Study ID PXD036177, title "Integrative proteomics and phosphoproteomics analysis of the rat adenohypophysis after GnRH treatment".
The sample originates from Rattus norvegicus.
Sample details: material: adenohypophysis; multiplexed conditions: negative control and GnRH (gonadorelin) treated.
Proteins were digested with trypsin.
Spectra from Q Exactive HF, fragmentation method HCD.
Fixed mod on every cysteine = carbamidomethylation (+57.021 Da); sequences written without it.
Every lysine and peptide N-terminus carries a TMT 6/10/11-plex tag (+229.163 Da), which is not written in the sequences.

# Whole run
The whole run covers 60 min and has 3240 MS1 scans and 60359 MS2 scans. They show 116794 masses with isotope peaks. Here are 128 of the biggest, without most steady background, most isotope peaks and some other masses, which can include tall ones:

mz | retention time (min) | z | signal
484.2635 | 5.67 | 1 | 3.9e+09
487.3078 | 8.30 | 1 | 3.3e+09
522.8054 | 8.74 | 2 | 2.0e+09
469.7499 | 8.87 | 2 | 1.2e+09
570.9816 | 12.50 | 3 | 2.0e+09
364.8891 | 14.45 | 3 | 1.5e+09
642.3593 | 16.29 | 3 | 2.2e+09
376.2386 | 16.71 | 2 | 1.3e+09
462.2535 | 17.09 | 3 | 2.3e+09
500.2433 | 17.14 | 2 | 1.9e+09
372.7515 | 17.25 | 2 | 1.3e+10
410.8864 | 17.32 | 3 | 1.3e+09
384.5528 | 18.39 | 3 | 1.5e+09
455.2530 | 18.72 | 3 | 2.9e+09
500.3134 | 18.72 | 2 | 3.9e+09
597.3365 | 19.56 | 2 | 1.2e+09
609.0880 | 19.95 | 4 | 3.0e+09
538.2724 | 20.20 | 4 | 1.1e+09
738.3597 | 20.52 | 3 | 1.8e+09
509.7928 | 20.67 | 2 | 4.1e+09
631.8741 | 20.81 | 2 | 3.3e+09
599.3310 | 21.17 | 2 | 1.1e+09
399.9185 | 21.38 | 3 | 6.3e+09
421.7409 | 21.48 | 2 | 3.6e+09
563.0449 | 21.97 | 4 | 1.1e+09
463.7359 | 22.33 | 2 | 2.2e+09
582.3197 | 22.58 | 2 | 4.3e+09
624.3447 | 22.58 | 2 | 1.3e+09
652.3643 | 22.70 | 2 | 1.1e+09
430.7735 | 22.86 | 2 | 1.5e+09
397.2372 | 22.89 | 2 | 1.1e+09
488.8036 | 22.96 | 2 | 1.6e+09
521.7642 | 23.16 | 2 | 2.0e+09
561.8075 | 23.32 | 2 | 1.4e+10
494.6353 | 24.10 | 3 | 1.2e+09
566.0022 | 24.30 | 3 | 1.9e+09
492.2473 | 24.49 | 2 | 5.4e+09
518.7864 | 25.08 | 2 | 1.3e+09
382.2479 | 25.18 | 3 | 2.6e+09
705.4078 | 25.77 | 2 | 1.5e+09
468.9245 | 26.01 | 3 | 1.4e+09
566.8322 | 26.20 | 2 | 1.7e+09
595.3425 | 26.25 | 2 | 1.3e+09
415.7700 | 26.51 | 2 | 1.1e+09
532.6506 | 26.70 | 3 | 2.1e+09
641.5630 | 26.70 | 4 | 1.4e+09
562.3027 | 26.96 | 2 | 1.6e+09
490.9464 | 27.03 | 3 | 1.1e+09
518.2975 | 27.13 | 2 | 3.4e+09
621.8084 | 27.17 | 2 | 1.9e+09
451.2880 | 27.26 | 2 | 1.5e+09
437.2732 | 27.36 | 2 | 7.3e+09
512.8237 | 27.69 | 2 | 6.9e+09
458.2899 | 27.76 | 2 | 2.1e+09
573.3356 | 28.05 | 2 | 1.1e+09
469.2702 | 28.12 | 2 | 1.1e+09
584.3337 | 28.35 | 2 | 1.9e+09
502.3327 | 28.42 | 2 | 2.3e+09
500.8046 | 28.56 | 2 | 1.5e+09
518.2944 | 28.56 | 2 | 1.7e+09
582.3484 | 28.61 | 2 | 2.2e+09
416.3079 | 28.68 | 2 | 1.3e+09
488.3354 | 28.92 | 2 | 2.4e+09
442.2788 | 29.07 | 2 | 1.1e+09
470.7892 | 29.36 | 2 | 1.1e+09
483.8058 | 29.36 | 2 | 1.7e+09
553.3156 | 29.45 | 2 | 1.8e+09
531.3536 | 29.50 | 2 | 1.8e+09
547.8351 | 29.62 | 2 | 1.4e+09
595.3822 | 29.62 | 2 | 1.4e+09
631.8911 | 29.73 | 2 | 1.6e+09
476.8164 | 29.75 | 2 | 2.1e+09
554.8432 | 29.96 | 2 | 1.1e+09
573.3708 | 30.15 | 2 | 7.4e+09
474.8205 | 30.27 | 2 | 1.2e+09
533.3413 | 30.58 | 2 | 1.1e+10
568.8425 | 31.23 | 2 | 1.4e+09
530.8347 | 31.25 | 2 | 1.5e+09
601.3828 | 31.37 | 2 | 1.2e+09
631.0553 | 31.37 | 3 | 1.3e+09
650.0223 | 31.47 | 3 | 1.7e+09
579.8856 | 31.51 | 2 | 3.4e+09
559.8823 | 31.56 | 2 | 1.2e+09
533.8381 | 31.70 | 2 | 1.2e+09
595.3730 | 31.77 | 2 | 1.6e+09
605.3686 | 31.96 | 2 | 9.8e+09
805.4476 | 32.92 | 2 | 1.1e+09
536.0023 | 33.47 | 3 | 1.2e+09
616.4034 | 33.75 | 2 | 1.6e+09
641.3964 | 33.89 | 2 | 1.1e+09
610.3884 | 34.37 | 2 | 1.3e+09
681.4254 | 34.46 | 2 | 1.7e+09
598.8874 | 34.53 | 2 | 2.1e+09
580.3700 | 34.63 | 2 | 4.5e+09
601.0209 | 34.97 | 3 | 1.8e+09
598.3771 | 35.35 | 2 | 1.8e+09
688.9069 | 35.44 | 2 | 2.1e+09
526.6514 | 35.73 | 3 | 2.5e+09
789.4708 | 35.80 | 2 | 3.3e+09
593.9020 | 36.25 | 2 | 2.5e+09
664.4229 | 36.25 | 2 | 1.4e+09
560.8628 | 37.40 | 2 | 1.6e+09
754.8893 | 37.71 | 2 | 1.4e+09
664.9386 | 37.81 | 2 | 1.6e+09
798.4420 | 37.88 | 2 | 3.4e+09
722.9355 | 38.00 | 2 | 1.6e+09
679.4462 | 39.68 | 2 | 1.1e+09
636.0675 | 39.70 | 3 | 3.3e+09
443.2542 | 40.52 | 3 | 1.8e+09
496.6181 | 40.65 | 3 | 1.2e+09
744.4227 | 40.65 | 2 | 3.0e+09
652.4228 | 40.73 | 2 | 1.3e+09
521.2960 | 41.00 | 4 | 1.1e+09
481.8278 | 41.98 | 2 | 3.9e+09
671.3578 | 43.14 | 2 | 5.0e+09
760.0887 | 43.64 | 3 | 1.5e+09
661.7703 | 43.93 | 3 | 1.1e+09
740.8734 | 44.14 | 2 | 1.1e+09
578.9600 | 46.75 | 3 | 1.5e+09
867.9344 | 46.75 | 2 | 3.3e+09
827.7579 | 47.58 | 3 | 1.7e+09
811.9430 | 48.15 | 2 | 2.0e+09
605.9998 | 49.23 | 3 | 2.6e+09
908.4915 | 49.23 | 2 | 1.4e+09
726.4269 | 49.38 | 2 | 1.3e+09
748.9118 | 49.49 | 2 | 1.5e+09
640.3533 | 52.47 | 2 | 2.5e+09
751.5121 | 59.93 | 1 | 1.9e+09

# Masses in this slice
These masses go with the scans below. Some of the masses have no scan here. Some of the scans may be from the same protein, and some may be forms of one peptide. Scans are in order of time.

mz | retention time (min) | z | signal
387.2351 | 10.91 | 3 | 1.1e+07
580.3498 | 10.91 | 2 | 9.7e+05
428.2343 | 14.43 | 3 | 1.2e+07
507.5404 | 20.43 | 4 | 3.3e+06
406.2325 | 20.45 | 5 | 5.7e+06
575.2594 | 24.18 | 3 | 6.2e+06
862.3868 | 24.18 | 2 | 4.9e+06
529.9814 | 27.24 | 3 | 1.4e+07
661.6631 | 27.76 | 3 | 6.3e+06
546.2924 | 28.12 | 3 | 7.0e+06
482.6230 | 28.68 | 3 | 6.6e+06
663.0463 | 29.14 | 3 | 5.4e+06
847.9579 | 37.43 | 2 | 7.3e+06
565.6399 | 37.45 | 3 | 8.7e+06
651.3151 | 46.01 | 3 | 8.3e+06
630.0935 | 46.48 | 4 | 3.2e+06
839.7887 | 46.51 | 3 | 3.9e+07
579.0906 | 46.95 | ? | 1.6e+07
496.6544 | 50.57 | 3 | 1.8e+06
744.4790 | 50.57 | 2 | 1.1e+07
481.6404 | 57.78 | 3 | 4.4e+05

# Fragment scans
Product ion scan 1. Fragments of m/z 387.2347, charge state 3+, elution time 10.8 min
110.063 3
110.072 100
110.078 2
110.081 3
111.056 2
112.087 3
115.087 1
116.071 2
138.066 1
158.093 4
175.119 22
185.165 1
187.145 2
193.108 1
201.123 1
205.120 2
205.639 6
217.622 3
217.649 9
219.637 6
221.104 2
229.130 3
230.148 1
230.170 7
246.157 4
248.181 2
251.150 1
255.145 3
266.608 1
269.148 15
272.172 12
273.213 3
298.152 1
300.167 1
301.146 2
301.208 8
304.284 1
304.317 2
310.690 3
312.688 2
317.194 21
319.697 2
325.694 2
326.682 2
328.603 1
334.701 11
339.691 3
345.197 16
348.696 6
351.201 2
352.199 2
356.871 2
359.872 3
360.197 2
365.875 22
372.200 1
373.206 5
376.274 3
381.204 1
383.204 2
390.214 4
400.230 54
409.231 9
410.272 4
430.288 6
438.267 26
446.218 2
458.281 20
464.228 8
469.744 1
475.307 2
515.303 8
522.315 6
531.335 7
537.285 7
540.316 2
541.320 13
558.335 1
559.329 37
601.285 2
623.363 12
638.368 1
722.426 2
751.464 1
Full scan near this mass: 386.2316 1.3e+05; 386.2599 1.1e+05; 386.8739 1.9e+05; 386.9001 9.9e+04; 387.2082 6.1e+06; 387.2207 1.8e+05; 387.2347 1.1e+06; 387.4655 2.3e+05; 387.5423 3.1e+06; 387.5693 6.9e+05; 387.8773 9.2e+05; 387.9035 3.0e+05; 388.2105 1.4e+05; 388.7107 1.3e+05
Matches:
#1 AHVTLHPR 99%
Annotated peaks: y1 +R 175.119 | y2 +P 272.172 | y3 +H 409.231 | y3^2+ 205.120 | y4 +L 522.315 | y5 +T 623.363 | y6 +V 722.426 | b1 +A 301.208 | b2 +H 438.267 | b2^2+ 219.637 | b4^2+ +VT 319.697 | b5 +L 751.464 | y1-NH3 158.093 | y2-NH3 255.145 | b4-H2O^2+ 310.690 | a1 273.213 | a2 410.272 | internal TLH 352.199 | imm H 110.072 | imm R-NH3 112.087 | whole tag 230.170

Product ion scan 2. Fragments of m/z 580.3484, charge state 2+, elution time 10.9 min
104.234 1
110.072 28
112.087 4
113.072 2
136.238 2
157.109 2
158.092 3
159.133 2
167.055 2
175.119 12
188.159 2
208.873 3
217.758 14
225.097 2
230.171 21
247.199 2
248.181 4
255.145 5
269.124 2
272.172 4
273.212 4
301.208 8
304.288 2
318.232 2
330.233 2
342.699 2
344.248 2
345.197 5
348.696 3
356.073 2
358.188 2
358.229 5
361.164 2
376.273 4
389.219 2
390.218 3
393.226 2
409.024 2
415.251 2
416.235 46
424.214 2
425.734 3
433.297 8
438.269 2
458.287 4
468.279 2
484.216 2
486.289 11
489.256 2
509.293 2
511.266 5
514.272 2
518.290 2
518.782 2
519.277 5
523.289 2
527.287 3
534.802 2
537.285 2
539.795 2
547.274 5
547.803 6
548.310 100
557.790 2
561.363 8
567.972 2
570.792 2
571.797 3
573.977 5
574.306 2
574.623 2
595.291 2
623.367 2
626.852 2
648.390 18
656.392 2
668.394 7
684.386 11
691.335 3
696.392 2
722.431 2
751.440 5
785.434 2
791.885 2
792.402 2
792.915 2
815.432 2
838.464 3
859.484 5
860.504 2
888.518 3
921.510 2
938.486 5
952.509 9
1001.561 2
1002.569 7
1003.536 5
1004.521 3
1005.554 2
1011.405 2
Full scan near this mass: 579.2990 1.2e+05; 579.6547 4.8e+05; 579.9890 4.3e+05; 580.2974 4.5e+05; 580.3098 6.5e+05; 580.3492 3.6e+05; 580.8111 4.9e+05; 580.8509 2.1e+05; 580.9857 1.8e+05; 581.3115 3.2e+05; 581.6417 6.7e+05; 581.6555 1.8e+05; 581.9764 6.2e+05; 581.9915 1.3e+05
The same neutral mass as scan 1, in a different charge state and at about the same time. The peaks in common include that scan's b1, b2, y1, y2, y5 and y6.
Matches:
#1 AHVTLHPR 90%
Annotated peaks: y1 +R 175.119 | y2 +P 272.172 | y5 +TLH 623.367 | y6 +V 722.431 | y7 +H 859.484 | b1 +A 301.208 | b2 +H 438.269 | b6 888.518 | y1-H2O 157.109 | y1-NH3 158.092 | y2-NH3 255.145 | a1 273.212 | imm H 110.072 | imm R-NH3 112.087 | whole tag 230.171

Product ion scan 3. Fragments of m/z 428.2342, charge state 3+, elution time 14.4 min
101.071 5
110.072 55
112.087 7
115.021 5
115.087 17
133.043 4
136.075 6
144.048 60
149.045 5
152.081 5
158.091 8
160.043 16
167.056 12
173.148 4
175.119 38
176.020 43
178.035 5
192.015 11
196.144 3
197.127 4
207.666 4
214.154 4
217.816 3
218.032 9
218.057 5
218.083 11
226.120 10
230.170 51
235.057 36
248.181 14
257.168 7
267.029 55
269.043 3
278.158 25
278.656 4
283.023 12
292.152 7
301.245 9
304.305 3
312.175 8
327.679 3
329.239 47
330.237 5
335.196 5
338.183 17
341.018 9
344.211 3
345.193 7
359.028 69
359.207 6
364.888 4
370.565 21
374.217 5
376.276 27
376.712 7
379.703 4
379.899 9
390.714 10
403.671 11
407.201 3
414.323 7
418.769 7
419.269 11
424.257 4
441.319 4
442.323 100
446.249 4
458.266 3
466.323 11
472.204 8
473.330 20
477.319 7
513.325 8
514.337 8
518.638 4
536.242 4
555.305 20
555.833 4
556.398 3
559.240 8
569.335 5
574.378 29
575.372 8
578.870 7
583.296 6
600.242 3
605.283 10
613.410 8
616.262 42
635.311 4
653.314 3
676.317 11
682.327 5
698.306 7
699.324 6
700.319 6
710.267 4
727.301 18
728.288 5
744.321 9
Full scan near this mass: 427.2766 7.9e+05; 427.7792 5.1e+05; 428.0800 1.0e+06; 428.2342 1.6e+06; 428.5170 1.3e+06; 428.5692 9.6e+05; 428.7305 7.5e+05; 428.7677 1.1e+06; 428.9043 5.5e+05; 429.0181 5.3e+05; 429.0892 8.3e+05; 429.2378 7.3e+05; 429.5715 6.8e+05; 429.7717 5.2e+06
Matches:
#1 VIPQGSCHR 99%
Annotated peaks: y1 +R 175.119 | y2 +H 312.175 | y3 +C 472.204 | y4 +S 559.240 | y5 +G 616.262 | y6 +Q 744.321 | b1 +V 329.239 | b2 +I 442.323 | y1-NH3 158.091 | y6-NH3 727.301 | a1 301.245 | imm Q 101.071 | imm H 110.072 | imm R-NH3 112.087 | imm C(cam) 133.043 | whole tag 230.170

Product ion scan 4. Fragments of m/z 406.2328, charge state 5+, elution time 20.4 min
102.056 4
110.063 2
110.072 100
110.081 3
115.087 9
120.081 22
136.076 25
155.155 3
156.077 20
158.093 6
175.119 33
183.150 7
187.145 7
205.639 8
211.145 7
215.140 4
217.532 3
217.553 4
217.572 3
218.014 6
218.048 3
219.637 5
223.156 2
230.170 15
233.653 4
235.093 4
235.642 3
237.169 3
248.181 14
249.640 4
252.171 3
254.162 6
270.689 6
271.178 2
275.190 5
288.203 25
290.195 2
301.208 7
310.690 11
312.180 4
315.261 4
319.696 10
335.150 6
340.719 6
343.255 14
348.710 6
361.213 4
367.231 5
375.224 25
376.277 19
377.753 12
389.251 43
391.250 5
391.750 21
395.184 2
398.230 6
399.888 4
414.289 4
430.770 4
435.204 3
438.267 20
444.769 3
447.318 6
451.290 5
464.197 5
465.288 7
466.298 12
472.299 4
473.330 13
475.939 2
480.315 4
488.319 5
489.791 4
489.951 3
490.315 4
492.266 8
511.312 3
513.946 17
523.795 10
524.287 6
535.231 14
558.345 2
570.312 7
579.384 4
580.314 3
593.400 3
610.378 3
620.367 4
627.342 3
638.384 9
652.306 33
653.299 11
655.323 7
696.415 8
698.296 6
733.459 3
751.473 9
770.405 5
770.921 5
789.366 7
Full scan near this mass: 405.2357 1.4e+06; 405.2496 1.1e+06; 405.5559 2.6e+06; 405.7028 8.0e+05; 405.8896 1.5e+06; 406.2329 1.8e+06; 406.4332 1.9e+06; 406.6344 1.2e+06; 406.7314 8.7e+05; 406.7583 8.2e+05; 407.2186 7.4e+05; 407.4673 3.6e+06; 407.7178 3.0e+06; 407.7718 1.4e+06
Against scan 1, this peptide measures about 867.45 Da heavier. Shared peaks include that scan's b1, b2, b2^2+, b4^2+, b5 and y1.
Matches:
#1 AHVTLHPRPEGDVTLR 99%
Annotated peaks: y1 +R 175.119 | y2 +L 288.203 | y3 +T 389.251 | y4 +V 488.319 | y10^2+ 570.312 | b1 +A 301.208 | b2 +H 438.267 | b2^2+ 219.637 | b4 +VT 638.384 | b4^2+ 319.696 | b5 +L 751.473 | b6^2+ +H 444.769 | b12^3+ 513.946 | y1-NH3 158.093 | y2-NH3 271.178 | b4-H2O 620.367 | b4-H2O^2+ 310.690 | b5-H2O 733.459 | b5-H2O^2+ 367.231 | internal PRPEGD 652.306 | imm E 102.056 | imm H 110.072 | whole tag 230.170

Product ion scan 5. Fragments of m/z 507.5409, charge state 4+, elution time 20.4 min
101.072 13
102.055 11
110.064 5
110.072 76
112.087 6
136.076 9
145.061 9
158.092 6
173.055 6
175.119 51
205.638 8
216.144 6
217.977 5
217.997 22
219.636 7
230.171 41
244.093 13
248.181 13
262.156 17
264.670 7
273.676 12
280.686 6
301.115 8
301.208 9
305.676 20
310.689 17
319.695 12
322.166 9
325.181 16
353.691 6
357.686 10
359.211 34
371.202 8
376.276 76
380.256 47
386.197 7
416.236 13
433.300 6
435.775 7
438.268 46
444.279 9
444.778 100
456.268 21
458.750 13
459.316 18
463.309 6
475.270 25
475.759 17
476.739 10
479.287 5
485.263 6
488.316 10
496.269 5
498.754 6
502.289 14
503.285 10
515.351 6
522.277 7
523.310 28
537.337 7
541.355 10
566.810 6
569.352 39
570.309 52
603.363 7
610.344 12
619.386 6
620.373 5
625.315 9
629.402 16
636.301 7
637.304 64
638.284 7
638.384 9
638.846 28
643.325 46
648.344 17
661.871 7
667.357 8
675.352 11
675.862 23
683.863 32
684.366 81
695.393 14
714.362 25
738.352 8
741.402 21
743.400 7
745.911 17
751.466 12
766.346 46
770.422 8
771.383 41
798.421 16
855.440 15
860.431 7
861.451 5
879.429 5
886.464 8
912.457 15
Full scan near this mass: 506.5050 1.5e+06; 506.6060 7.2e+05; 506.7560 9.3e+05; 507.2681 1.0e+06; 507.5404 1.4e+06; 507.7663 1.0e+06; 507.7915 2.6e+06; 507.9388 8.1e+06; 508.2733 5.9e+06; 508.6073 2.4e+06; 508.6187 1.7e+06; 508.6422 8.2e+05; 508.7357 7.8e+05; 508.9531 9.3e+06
Same neutral mass as scan 4, at another charge and at about the same time. Recurring here: that scan's b2, b2^2+, b4, b4^2+, b5, y1, y4 and y10^2+.
Matches:
#1 AHVTLHPRPEGDVTLR 99%
Annotated peaks: y1 +R 175.119 | y4 +VTL 488.316 | y8 886.464 | y10^2+ +PR 570.309 | y11^2+ +H 638.846 | y12^2+ +L 695.393 | y13^2+ +T 745.911 | b1 +A 301.208 | b2 +H 438.268 | b2^2+ 219.636 | b3 +V 537.337 | b4 +T 638.384 | b4^2+ 319.695 | b5 +L 751.466 | b12^2+ 770.422 | y1-NH3 158.092 | b4-H2O 620.373 | b4-H2O^2+ 310.689 | precursor-NH3^4+ 503.285 | imm E 102.055 | imm H 110.072 | imm R-NH3 112.087 | whole tag 230.171

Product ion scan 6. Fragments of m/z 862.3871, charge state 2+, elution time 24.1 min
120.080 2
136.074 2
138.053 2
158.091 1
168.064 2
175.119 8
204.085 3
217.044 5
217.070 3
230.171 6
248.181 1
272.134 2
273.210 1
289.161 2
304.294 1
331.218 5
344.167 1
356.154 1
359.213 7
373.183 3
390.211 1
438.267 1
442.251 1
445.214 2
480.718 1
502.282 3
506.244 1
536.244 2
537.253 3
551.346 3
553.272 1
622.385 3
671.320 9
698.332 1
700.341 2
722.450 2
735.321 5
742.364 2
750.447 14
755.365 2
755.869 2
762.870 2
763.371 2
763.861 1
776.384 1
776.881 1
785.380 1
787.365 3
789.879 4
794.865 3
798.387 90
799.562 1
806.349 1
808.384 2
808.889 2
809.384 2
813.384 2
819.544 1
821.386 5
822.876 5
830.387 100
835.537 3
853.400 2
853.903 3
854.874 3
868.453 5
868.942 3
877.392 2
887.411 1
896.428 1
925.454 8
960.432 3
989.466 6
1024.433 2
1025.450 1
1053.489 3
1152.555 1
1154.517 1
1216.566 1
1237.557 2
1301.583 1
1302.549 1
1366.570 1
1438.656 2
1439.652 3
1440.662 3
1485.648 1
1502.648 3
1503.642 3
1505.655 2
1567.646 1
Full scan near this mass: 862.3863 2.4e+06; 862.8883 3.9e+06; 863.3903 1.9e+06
Matches:
#1 EM(ox)NDAAM(ox)FYTNR 90%
Annotated peaks: y1 +R 175.119 | y2 +N 289.161 | y3 +T 390.211 | y4 +Y 553.272 | y5 +F 700.341 | y8 +AAM(ox) 989.466 | b1 +E 359.213 | b2 +M(ox) 506.244 | b4 +ND 735.321 | b5 +A 806.349 | b6 +A 877.392 | b7 +M(ox) 1024.433 | y1-NH3 158.091 | y2-NH3 272.134 | y3-NH3 373.183 | y4-NH3 536.244 | y8-CH4SO 925.454 | y10-CH4SO 1154.517 | b2-CH4SO 442.251 | b4-CH4SO 671.320 | b7-CH4SO 960.432 | b11-CH4SO 1485.648 | a1 331.218 | precursor-CH4SO^2+ 830.387 | imm F 120.080 | imm Y 136.074 | whole tag 230.171

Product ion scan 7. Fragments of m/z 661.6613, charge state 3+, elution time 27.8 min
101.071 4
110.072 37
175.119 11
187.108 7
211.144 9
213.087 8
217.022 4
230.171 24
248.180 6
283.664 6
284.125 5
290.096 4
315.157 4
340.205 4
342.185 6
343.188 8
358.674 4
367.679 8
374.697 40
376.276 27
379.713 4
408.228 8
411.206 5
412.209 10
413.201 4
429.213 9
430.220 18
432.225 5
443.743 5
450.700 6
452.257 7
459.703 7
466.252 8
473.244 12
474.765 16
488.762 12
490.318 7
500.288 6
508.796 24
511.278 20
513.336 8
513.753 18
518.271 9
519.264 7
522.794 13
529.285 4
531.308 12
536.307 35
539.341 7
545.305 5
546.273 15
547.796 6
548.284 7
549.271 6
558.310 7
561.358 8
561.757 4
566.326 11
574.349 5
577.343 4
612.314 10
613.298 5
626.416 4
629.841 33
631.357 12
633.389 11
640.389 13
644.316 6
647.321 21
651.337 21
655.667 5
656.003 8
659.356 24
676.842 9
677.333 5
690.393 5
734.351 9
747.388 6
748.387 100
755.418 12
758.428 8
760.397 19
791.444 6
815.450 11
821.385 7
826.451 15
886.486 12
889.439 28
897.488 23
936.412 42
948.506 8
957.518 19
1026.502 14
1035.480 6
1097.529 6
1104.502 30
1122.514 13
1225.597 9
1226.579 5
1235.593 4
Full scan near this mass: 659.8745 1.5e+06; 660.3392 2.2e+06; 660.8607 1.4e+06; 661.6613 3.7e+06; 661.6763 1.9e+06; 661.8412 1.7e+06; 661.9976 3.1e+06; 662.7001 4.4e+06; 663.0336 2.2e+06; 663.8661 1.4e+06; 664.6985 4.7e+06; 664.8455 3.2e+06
Matches:
#1 DSSQSSDVSLPDCK 99%
Annotated peaks: y1 +K 376.276 | y2 +C 536.307 | y3 +D 651.337 | y4 +P 748.387 | y4^2+ 374.697 | y6 +SL 948.506 | b2 +DS 432.225 | b3 +S 519.264 | b4 +Q 647.321 | b5 +S 734.351 | b6 +S 821.385 | b7 +D 936.412 | b8 +V 1035.480 | b9 +S 1122.514 | b10 +L 1235.593 | b9-H2O 1104.502 | internal SSD 290.096 | internal SLPD 413.201 | imm Q 101.071 | whole tag 230.171

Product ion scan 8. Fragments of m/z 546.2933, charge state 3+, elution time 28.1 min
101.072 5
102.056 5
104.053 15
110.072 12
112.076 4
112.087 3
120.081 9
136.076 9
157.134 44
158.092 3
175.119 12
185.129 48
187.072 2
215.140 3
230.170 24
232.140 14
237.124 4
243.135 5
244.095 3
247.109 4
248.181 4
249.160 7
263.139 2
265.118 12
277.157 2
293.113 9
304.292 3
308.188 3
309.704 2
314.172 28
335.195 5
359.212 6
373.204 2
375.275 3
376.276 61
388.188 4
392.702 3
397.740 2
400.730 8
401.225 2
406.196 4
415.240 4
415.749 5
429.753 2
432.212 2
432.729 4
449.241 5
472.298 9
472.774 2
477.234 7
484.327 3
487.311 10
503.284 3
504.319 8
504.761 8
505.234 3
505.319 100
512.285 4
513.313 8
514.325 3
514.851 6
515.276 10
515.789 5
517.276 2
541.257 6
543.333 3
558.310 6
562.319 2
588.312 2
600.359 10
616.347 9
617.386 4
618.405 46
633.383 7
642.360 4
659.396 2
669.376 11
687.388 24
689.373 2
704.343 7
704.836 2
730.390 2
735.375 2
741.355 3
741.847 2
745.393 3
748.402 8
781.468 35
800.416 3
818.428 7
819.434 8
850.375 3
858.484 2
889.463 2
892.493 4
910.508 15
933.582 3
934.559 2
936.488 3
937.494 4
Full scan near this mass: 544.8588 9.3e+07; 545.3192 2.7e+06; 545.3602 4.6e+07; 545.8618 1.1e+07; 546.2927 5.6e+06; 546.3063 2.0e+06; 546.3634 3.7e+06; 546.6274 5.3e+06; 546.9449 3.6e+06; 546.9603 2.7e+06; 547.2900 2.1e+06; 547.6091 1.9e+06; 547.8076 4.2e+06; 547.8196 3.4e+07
Matches:
#1 ELQSMADQEK 99%
Annotated peaks: y1 +K 376.276 | y2 +E 505.319 | y3 +Q 633.383 | y4 +D 748.402 | y5 +A 819.434 | b1 +E 359.212 | b2 +L 472.298 | b3 +Q 600.359 | b4 +S 687.388 | b5 +M 818.428 | b6 +A 889.463 | y2-H2O 487.311 | y3-NH3 616.347 | y3-H2O^2+ 308.188 | y4-H2O 730.390 | y5-H2O^2+ 401.225 | b4-H2O 669.376 | b5-H2O 800.416 | a4 659.396 | imm Q 101.072 | imm E 102.056 | imm M 104.053 | whole tag 230.170

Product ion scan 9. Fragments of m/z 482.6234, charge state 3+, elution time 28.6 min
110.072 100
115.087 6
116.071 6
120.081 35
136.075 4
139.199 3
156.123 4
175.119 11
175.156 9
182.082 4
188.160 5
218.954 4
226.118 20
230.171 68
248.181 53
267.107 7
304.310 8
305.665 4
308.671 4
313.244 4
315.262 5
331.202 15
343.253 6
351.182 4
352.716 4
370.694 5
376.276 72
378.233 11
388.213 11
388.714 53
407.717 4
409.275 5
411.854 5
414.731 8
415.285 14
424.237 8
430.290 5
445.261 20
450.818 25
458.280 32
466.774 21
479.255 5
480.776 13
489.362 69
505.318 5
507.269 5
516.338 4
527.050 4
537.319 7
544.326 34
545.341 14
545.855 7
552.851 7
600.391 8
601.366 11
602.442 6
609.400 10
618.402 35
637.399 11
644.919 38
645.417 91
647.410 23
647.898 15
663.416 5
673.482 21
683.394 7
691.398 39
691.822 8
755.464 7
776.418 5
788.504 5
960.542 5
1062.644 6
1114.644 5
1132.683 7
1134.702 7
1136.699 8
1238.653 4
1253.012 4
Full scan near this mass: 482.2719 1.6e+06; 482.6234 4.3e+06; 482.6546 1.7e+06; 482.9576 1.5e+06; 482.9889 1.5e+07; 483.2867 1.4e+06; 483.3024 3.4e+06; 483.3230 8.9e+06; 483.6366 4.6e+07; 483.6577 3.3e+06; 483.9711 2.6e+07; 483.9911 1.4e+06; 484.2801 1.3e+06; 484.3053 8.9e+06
Matches:
#1 GSAVFHEIK 99%
Annotated peaks: y1 +K 376.276 | y2 +I 489.362 | y3 +E 618.402 | y4 +H 755.464 | y4^2+ 378.233 | b3 +GSA 445.261 | b4 +V 544.326 | b5 +F 691.398 | b6^2+ +H 414.731 | b7^2+ +E 479.255 | y3-H2O 600.391 | a4 516.338 | imm H 110.072 | imm F 120.081 | whole tag 230.171

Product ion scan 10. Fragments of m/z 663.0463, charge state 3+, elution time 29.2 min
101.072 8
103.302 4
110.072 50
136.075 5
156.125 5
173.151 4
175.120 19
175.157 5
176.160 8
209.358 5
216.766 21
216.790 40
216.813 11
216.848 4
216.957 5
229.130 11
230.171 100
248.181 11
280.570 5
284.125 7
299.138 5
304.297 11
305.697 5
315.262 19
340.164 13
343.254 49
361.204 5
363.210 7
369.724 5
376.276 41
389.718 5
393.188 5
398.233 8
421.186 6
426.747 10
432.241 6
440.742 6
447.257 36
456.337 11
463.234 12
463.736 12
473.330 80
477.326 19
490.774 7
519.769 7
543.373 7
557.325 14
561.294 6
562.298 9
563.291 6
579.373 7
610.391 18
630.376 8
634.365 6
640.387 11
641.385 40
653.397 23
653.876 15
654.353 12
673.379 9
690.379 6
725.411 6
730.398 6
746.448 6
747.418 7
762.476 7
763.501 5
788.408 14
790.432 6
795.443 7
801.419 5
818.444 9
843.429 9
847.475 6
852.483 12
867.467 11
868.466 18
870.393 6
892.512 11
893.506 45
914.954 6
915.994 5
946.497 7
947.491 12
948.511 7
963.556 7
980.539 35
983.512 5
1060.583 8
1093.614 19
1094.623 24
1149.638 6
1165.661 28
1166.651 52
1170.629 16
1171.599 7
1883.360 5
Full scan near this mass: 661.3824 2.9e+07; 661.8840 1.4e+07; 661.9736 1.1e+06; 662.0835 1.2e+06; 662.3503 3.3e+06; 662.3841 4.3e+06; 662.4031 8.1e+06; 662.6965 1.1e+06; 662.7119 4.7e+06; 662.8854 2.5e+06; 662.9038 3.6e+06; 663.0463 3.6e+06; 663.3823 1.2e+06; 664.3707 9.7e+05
Matches:
#1 LPSNPGGQLPADHPK with an M+1 precursor 99%
Annotated peaks: y1 +K 376.276 | y2 +P 473.330 | y3 +H 610.391 | y3^2+ 305.697 | y4 +D 725.411 | y4^2+ 363.210 | y6 +PA 893.506 | y6^2+ 447.257 | y11^2+ 673.379 | y12^2+ +N 730.398 | b1 +L 343.254 | b4 +PSN 641.385 | b7 +PGG 852.483 | b8 +Q 980.539 | b9 +L 1093.614 | y5-H2O^2+ 389.718 | a1 315.262 | internal PAD 284.125 | internal PSN 299.138 | internal PGGQ 340.164 | internal PADH 421.186 | imm Q 101.072 | imm H 110.072 | whole tag 230.171 | b9 M+1 1094.623

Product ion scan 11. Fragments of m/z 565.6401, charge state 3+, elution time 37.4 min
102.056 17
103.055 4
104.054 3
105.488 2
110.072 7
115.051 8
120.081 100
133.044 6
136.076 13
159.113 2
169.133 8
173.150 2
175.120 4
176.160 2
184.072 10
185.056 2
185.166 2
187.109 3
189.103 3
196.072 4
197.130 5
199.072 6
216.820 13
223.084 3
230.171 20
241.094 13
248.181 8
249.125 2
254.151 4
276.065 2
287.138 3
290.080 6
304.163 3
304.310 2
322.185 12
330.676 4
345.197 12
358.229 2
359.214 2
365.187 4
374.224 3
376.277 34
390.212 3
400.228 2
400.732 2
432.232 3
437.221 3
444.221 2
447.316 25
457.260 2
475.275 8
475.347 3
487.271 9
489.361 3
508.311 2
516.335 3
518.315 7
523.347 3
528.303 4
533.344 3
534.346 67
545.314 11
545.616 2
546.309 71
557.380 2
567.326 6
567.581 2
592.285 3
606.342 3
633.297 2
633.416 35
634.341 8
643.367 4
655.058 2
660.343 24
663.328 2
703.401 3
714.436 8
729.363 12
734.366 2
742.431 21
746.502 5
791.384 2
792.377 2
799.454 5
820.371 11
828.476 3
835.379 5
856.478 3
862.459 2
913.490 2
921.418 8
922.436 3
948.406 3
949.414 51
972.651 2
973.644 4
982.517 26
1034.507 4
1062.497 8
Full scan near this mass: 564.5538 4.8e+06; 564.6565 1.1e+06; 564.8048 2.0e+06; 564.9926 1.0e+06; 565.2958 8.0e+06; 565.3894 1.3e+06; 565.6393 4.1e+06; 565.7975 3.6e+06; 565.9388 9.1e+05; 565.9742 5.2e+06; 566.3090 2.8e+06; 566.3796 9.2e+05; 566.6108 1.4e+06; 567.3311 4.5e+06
Matches:
#1 N(deam)SLDCEIVSAK 99%
Annotated peaks: y1 +K 376.277 | y2 +A 447.316 | y3 +S 534.346 | y4 +V 633.416 | y5 +I 746.502 | b1 +N(deam) 345.197 | b2 +S 432.232 | b3 +L 545.314 | b4 +D 660.343 | b5 +C 820.371 | b6 +E 949.414 | b7 +I 1062.497 | y3-H2O 516.335 | a5 792.377 | a6 921.418 | a7 1034.507 | imm E 102.056 | imm C(cam) 133.044 | whole tag 230.171

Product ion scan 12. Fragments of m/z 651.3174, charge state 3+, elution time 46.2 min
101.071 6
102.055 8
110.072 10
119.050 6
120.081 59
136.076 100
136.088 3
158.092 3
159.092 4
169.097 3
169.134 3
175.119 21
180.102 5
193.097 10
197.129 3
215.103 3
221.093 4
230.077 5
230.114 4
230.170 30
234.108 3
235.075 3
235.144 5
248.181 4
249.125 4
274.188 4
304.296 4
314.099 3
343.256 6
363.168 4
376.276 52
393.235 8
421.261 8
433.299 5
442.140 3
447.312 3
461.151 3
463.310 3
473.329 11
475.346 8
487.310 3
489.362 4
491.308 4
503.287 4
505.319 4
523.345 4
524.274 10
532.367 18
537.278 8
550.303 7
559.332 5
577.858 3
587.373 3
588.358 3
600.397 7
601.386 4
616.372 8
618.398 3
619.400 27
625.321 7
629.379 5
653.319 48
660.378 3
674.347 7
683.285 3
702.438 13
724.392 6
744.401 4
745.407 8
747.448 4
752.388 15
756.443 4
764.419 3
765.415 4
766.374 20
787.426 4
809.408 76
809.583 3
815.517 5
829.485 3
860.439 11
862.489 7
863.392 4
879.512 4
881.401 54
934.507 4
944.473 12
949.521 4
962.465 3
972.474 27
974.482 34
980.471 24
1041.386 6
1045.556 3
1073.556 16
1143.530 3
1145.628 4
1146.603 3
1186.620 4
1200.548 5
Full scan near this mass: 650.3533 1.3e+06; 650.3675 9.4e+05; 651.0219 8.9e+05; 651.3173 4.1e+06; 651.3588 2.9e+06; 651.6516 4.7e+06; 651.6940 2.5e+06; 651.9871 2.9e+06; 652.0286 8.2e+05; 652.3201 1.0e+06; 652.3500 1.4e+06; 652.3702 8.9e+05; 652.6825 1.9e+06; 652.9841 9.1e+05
Matches:
#1 YMEVGYVDDTEFVR 65%
#2 FM(ox)EVGYVDDTEFVR 30%
Annotated peaks (best match): y1 +R 175.119 | y2 +V 274.188 | y3 +F 421.261 | y4 +E 550.303 | y6 +DT 766.374 | y7 +D 881.401 | y8 +V 980.471 | y9 +Y 1143.530 | y10 +G 1200.548 | b1 +Y 393.235 | b2 +M 524.274 | b3 +E 653.319 | b4 +V 752.388 | b5 +G 809.408 | b6 +Y 972.474 | y1-NH3 158.092 | y7-H2O 863.392 | y8-H2O 962.465 | a3 625.321 | a4 724.392 | a6 944.473 | internal GY-CO 193.097 | internal VD 215.103 | internal GY 221.093 | internal DDTE 461.151 | imm E 102.055 | imm F 120.081 | imm Y 136.076 | whole tag 230.170

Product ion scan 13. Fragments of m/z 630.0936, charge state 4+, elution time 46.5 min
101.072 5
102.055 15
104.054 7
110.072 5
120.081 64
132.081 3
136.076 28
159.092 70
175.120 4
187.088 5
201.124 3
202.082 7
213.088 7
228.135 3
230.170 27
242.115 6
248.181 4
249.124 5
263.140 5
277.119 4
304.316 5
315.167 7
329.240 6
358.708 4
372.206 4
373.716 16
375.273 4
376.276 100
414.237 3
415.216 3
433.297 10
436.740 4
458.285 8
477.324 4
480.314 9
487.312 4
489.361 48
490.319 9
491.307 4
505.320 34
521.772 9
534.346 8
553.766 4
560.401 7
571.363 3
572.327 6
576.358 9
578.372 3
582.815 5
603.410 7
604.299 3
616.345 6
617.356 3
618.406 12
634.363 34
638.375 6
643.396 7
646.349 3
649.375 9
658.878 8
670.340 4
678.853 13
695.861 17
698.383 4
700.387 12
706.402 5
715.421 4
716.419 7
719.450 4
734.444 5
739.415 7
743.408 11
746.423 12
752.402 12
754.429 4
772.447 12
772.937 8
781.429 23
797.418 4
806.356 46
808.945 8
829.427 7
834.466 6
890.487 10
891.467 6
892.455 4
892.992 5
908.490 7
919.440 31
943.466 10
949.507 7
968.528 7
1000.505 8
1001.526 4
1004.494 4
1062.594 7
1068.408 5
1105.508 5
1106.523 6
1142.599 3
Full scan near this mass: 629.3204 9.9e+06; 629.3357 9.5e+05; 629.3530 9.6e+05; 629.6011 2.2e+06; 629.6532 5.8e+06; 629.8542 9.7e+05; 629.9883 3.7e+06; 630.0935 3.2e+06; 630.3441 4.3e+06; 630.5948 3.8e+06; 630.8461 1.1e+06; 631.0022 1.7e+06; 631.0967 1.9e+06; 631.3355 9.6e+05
Matches:
#1 VENQENVSNLVIDDTELK 99%
Annotated peaks: y1 +K 376.276 | y2 +L 489.361 | y3 +E 618.406 | y4 +T 719.450 | y5 +D 834.466 | y6 +D 949.507 | y7 +I 1062.594 | b1 +V 329.240 | b2 +E 458.285 | b3 +N 572.327 | b4 +Q 700.387 | b5 +E 829.427 | b6 +N 943.466 | internal SNL 315.167 | internal VSNL 414.237 | imm Q 101.072 | imm E 102.055 | whole tag 230.170

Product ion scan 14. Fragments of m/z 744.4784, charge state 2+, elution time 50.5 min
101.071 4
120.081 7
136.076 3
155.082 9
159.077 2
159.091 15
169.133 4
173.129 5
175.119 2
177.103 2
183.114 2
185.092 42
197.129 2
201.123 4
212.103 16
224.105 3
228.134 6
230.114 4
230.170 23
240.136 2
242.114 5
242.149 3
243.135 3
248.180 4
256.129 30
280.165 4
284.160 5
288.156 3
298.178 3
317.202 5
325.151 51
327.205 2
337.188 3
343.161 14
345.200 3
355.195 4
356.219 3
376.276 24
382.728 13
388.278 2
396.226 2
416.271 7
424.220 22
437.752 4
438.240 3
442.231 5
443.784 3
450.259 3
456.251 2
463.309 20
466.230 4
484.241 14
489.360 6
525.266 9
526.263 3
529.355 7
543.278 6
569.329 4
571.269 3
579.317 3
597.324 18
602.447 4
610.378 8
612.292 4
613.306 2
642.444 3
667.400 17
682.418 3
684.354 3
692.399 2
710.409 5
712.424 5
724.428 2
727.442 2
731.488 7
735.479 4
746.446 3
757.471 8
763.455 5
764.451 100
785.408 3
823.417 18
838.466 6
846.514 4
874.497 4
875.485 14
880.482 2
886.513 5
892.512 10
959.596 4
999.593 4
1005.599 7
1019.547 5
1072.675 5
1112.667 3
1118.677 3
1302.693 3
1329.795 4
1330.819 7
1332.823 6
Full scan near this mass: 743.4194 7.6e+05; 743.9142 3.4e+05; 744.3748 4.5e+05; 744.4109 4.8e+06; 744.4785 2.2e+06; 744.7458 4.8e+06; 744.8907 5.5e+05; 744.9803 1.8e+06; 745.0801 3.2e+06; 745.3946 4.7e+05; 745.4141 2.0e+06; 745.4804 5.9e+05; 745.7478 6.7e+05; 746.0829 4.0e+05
Matches:
#1 SVLLDEILK 90%
Annotated peaks: y1 +K 376.276 | y2 +L 489.360 | y3 +I 602.447 | y4 +E 731.488 | y5 +D 846.514 | y6 +L 959.596 | y7 +L 1072.675 | b1 +S 317.202 | b2 +V 416.271 | b3 +L 529.355 | b4 +L 642.444 | b5 +D 757.471 | b6 +E 886.513 | b7 +I 999.593 | b8 +L 1112.667 | a2 388.278 | precursor-H2O^2+ 735.479 | whole tag 230.170

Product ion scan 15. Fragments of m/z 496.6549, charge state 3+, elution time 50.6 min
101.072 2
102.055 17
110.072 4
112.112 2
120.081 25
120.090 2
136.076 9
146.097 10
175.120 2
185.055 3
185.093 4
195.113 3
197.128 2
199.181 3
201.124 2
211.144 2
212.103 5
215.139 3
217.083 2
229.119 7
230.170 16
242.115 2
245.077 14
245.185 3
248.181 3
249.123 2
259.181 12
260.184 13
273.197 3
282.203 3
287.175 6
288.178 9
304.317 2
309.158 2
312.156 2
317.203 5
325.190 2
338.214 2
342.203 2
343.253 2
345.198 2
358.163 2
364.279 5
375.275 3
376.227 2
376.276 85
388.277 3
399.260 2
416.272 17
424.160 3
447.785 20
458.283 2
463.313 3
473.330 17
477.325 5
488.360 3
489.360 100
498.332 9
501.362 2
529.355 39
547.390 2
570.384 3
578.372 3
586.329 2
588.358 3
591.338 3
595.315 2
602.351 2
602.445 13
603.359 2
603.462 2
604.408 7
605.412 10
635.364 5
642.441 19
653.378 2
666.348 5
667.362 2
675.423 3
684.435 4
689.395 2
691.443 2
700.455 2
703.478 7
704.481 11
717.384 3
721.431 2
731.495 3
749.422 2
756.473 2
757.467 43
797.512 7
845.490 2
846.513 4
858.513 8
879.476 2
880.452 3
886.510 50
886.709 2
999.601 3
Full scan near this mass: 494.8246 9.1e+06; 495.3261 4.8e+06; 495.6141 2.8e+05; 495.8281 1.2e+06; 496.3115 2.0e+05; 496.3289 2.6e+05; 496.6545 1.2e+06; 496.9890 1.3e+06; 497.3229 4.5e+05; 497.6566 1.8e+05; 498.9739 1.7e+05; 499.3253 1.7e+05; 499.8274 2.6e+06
The same neutral mass as scan 14, at another charge and at about the same time. The peaks in common include that scan's b5, b6, b7, y1, y2, y3, y4 and y5.
Matches:
#1 SVLLDEILK 99%
Annotated peaks: y1 +K 376.276 | y2 +L 489.360 | y2^2+ 245.185 | y3 +I 602.445 | y4 +E 731.495 | y5 +D 846.513 | b1 +S 317.203 | b2 +V 416.272 | b3 +L 529.355 | b4 +L 642.441 | b5 +D 757.467 | b6 +E 886.510 | b7 +I 999.601 | a2 388.277 | a3 501.362 | a6 858.513 | internal LD-CO 201.124 | internal DE-CO 217.083 | internal LD 229.119 | internal DE 245.077 | internal LLD 342.203 | internal LDE 358.163 | imm E 102.055 | whole tag 230.170

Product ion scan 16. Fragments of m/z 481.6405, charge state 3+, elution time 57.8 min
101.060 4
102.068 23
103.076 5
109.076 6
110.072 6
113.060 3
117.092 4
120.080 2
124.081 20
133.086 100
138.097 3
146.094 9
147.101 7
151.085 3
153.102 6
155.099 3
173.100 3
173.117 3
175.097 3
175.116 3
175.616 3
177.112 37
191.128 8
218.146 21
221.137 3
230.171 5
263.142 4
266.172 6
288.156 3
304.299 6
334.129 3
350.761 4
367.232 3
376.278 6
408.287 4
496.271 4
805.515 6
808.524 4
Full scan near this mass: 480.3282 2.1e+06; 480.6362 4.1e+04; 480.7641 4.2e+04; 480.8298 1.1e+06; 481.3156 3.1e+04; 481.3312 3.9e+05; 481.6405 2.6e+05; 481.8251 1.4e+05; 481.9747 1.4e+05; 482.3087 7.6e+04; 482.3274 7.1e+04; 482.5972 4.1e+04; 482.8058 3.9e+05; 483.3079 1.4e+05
Matches: none found

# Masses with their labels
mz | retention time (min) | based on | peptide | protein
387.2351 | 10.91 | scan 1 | AHVTLHPR | RT1 class I histocompatibility antigen, AA alpha chain (P16391) (or a close relative)
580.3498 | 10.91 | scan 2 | AHVTLHPR | RT1 class I histocompatibility antigen, AA alpha chain (P16391) (or a close relative)
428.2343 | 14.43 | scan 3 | VIPQGSCHR | Cilp
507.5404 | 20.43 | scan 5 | AHVTLHPRPEGDVTLR | RT1 class I histocompatibility antigen, AA alpha chain (P16391) (or a close relative)
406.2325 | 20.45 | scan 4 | AHVTLHPRPEGDVTLR | RT1 class I histocompatibility antigen, AA alpha chain (P16391) (or a close relative)
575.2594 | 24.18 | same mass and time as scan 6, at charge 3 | EM(ox)NDAAM(ox)FYTNR | Cap1
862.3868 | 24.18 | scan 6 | EM(ox)NDAAM(ox)FYTNR | Cap1
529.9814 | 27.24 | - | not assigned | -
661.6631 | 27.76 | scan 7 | DSSQSSDVSLPDCK | RT1 class I histocompatibility antigen, AA alpha chain (P16391)
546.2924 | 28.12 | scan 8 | ELQSMADQEK | Pycr2
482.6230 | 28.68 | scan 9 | GSAVFHEIK | Cilp
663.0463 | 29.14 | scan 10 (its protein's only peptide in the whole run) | LPSNPGGQLPADHPK with an M+1 precursor | Cobl (rests on one peptide)
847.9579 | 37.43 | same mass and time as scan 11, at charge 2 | N(deam)SLDCEIVSAK | Cap1
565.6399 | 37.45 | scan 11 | N(deam)SLDCEIVSAK | Cap1
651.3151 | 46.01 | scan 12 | YMEVGYVDDTEFVR (uncertain) | a variant or close relative of RT1 class I histocompatibility antigen, AA alpha chain (P16391), if the peptide is right
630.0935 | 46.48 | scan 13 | VENQENVSNLVIDDTELK | Cap1
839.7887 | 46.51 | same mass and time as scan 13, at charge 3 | VENQENVSNLVIDDTELK | Cap1
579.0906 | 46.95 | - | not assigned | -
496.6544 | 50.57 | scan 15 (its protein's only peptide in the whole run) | SVLLDEILK | Wdr35 (rests on one peptide)
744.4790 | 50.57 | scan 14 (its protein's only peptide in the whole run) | SVLLDEILK | Wdr35 (rests on one peptide)
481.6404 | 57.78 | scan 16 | not assigned | -

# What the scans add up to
- Scans 1, 2, 4, 5 and 7: 3 peptides of RT1 class I histocompatibility antigen, AA alpha chain (P16391). These scans cover residues 211-226 and 357-370 of its 371 residues. 2 of the peptides could also come from a close relative. Scan 12 may belong here too.
- Scans 3 and 9: 2 peptides of Cartilage intermediate layer protein (Cilp, A0ABK0LIQ2). These scans cover residues 561-569 and 1027-1035 of its 1184 residues.
- Scans 6, 11 and 13: 3 peptides of Adenylyl cyclase-associated protein 1 (Cap1, Q08163). These scans cover residues 155-166, 330-347 and 422-432 of its 474 residues.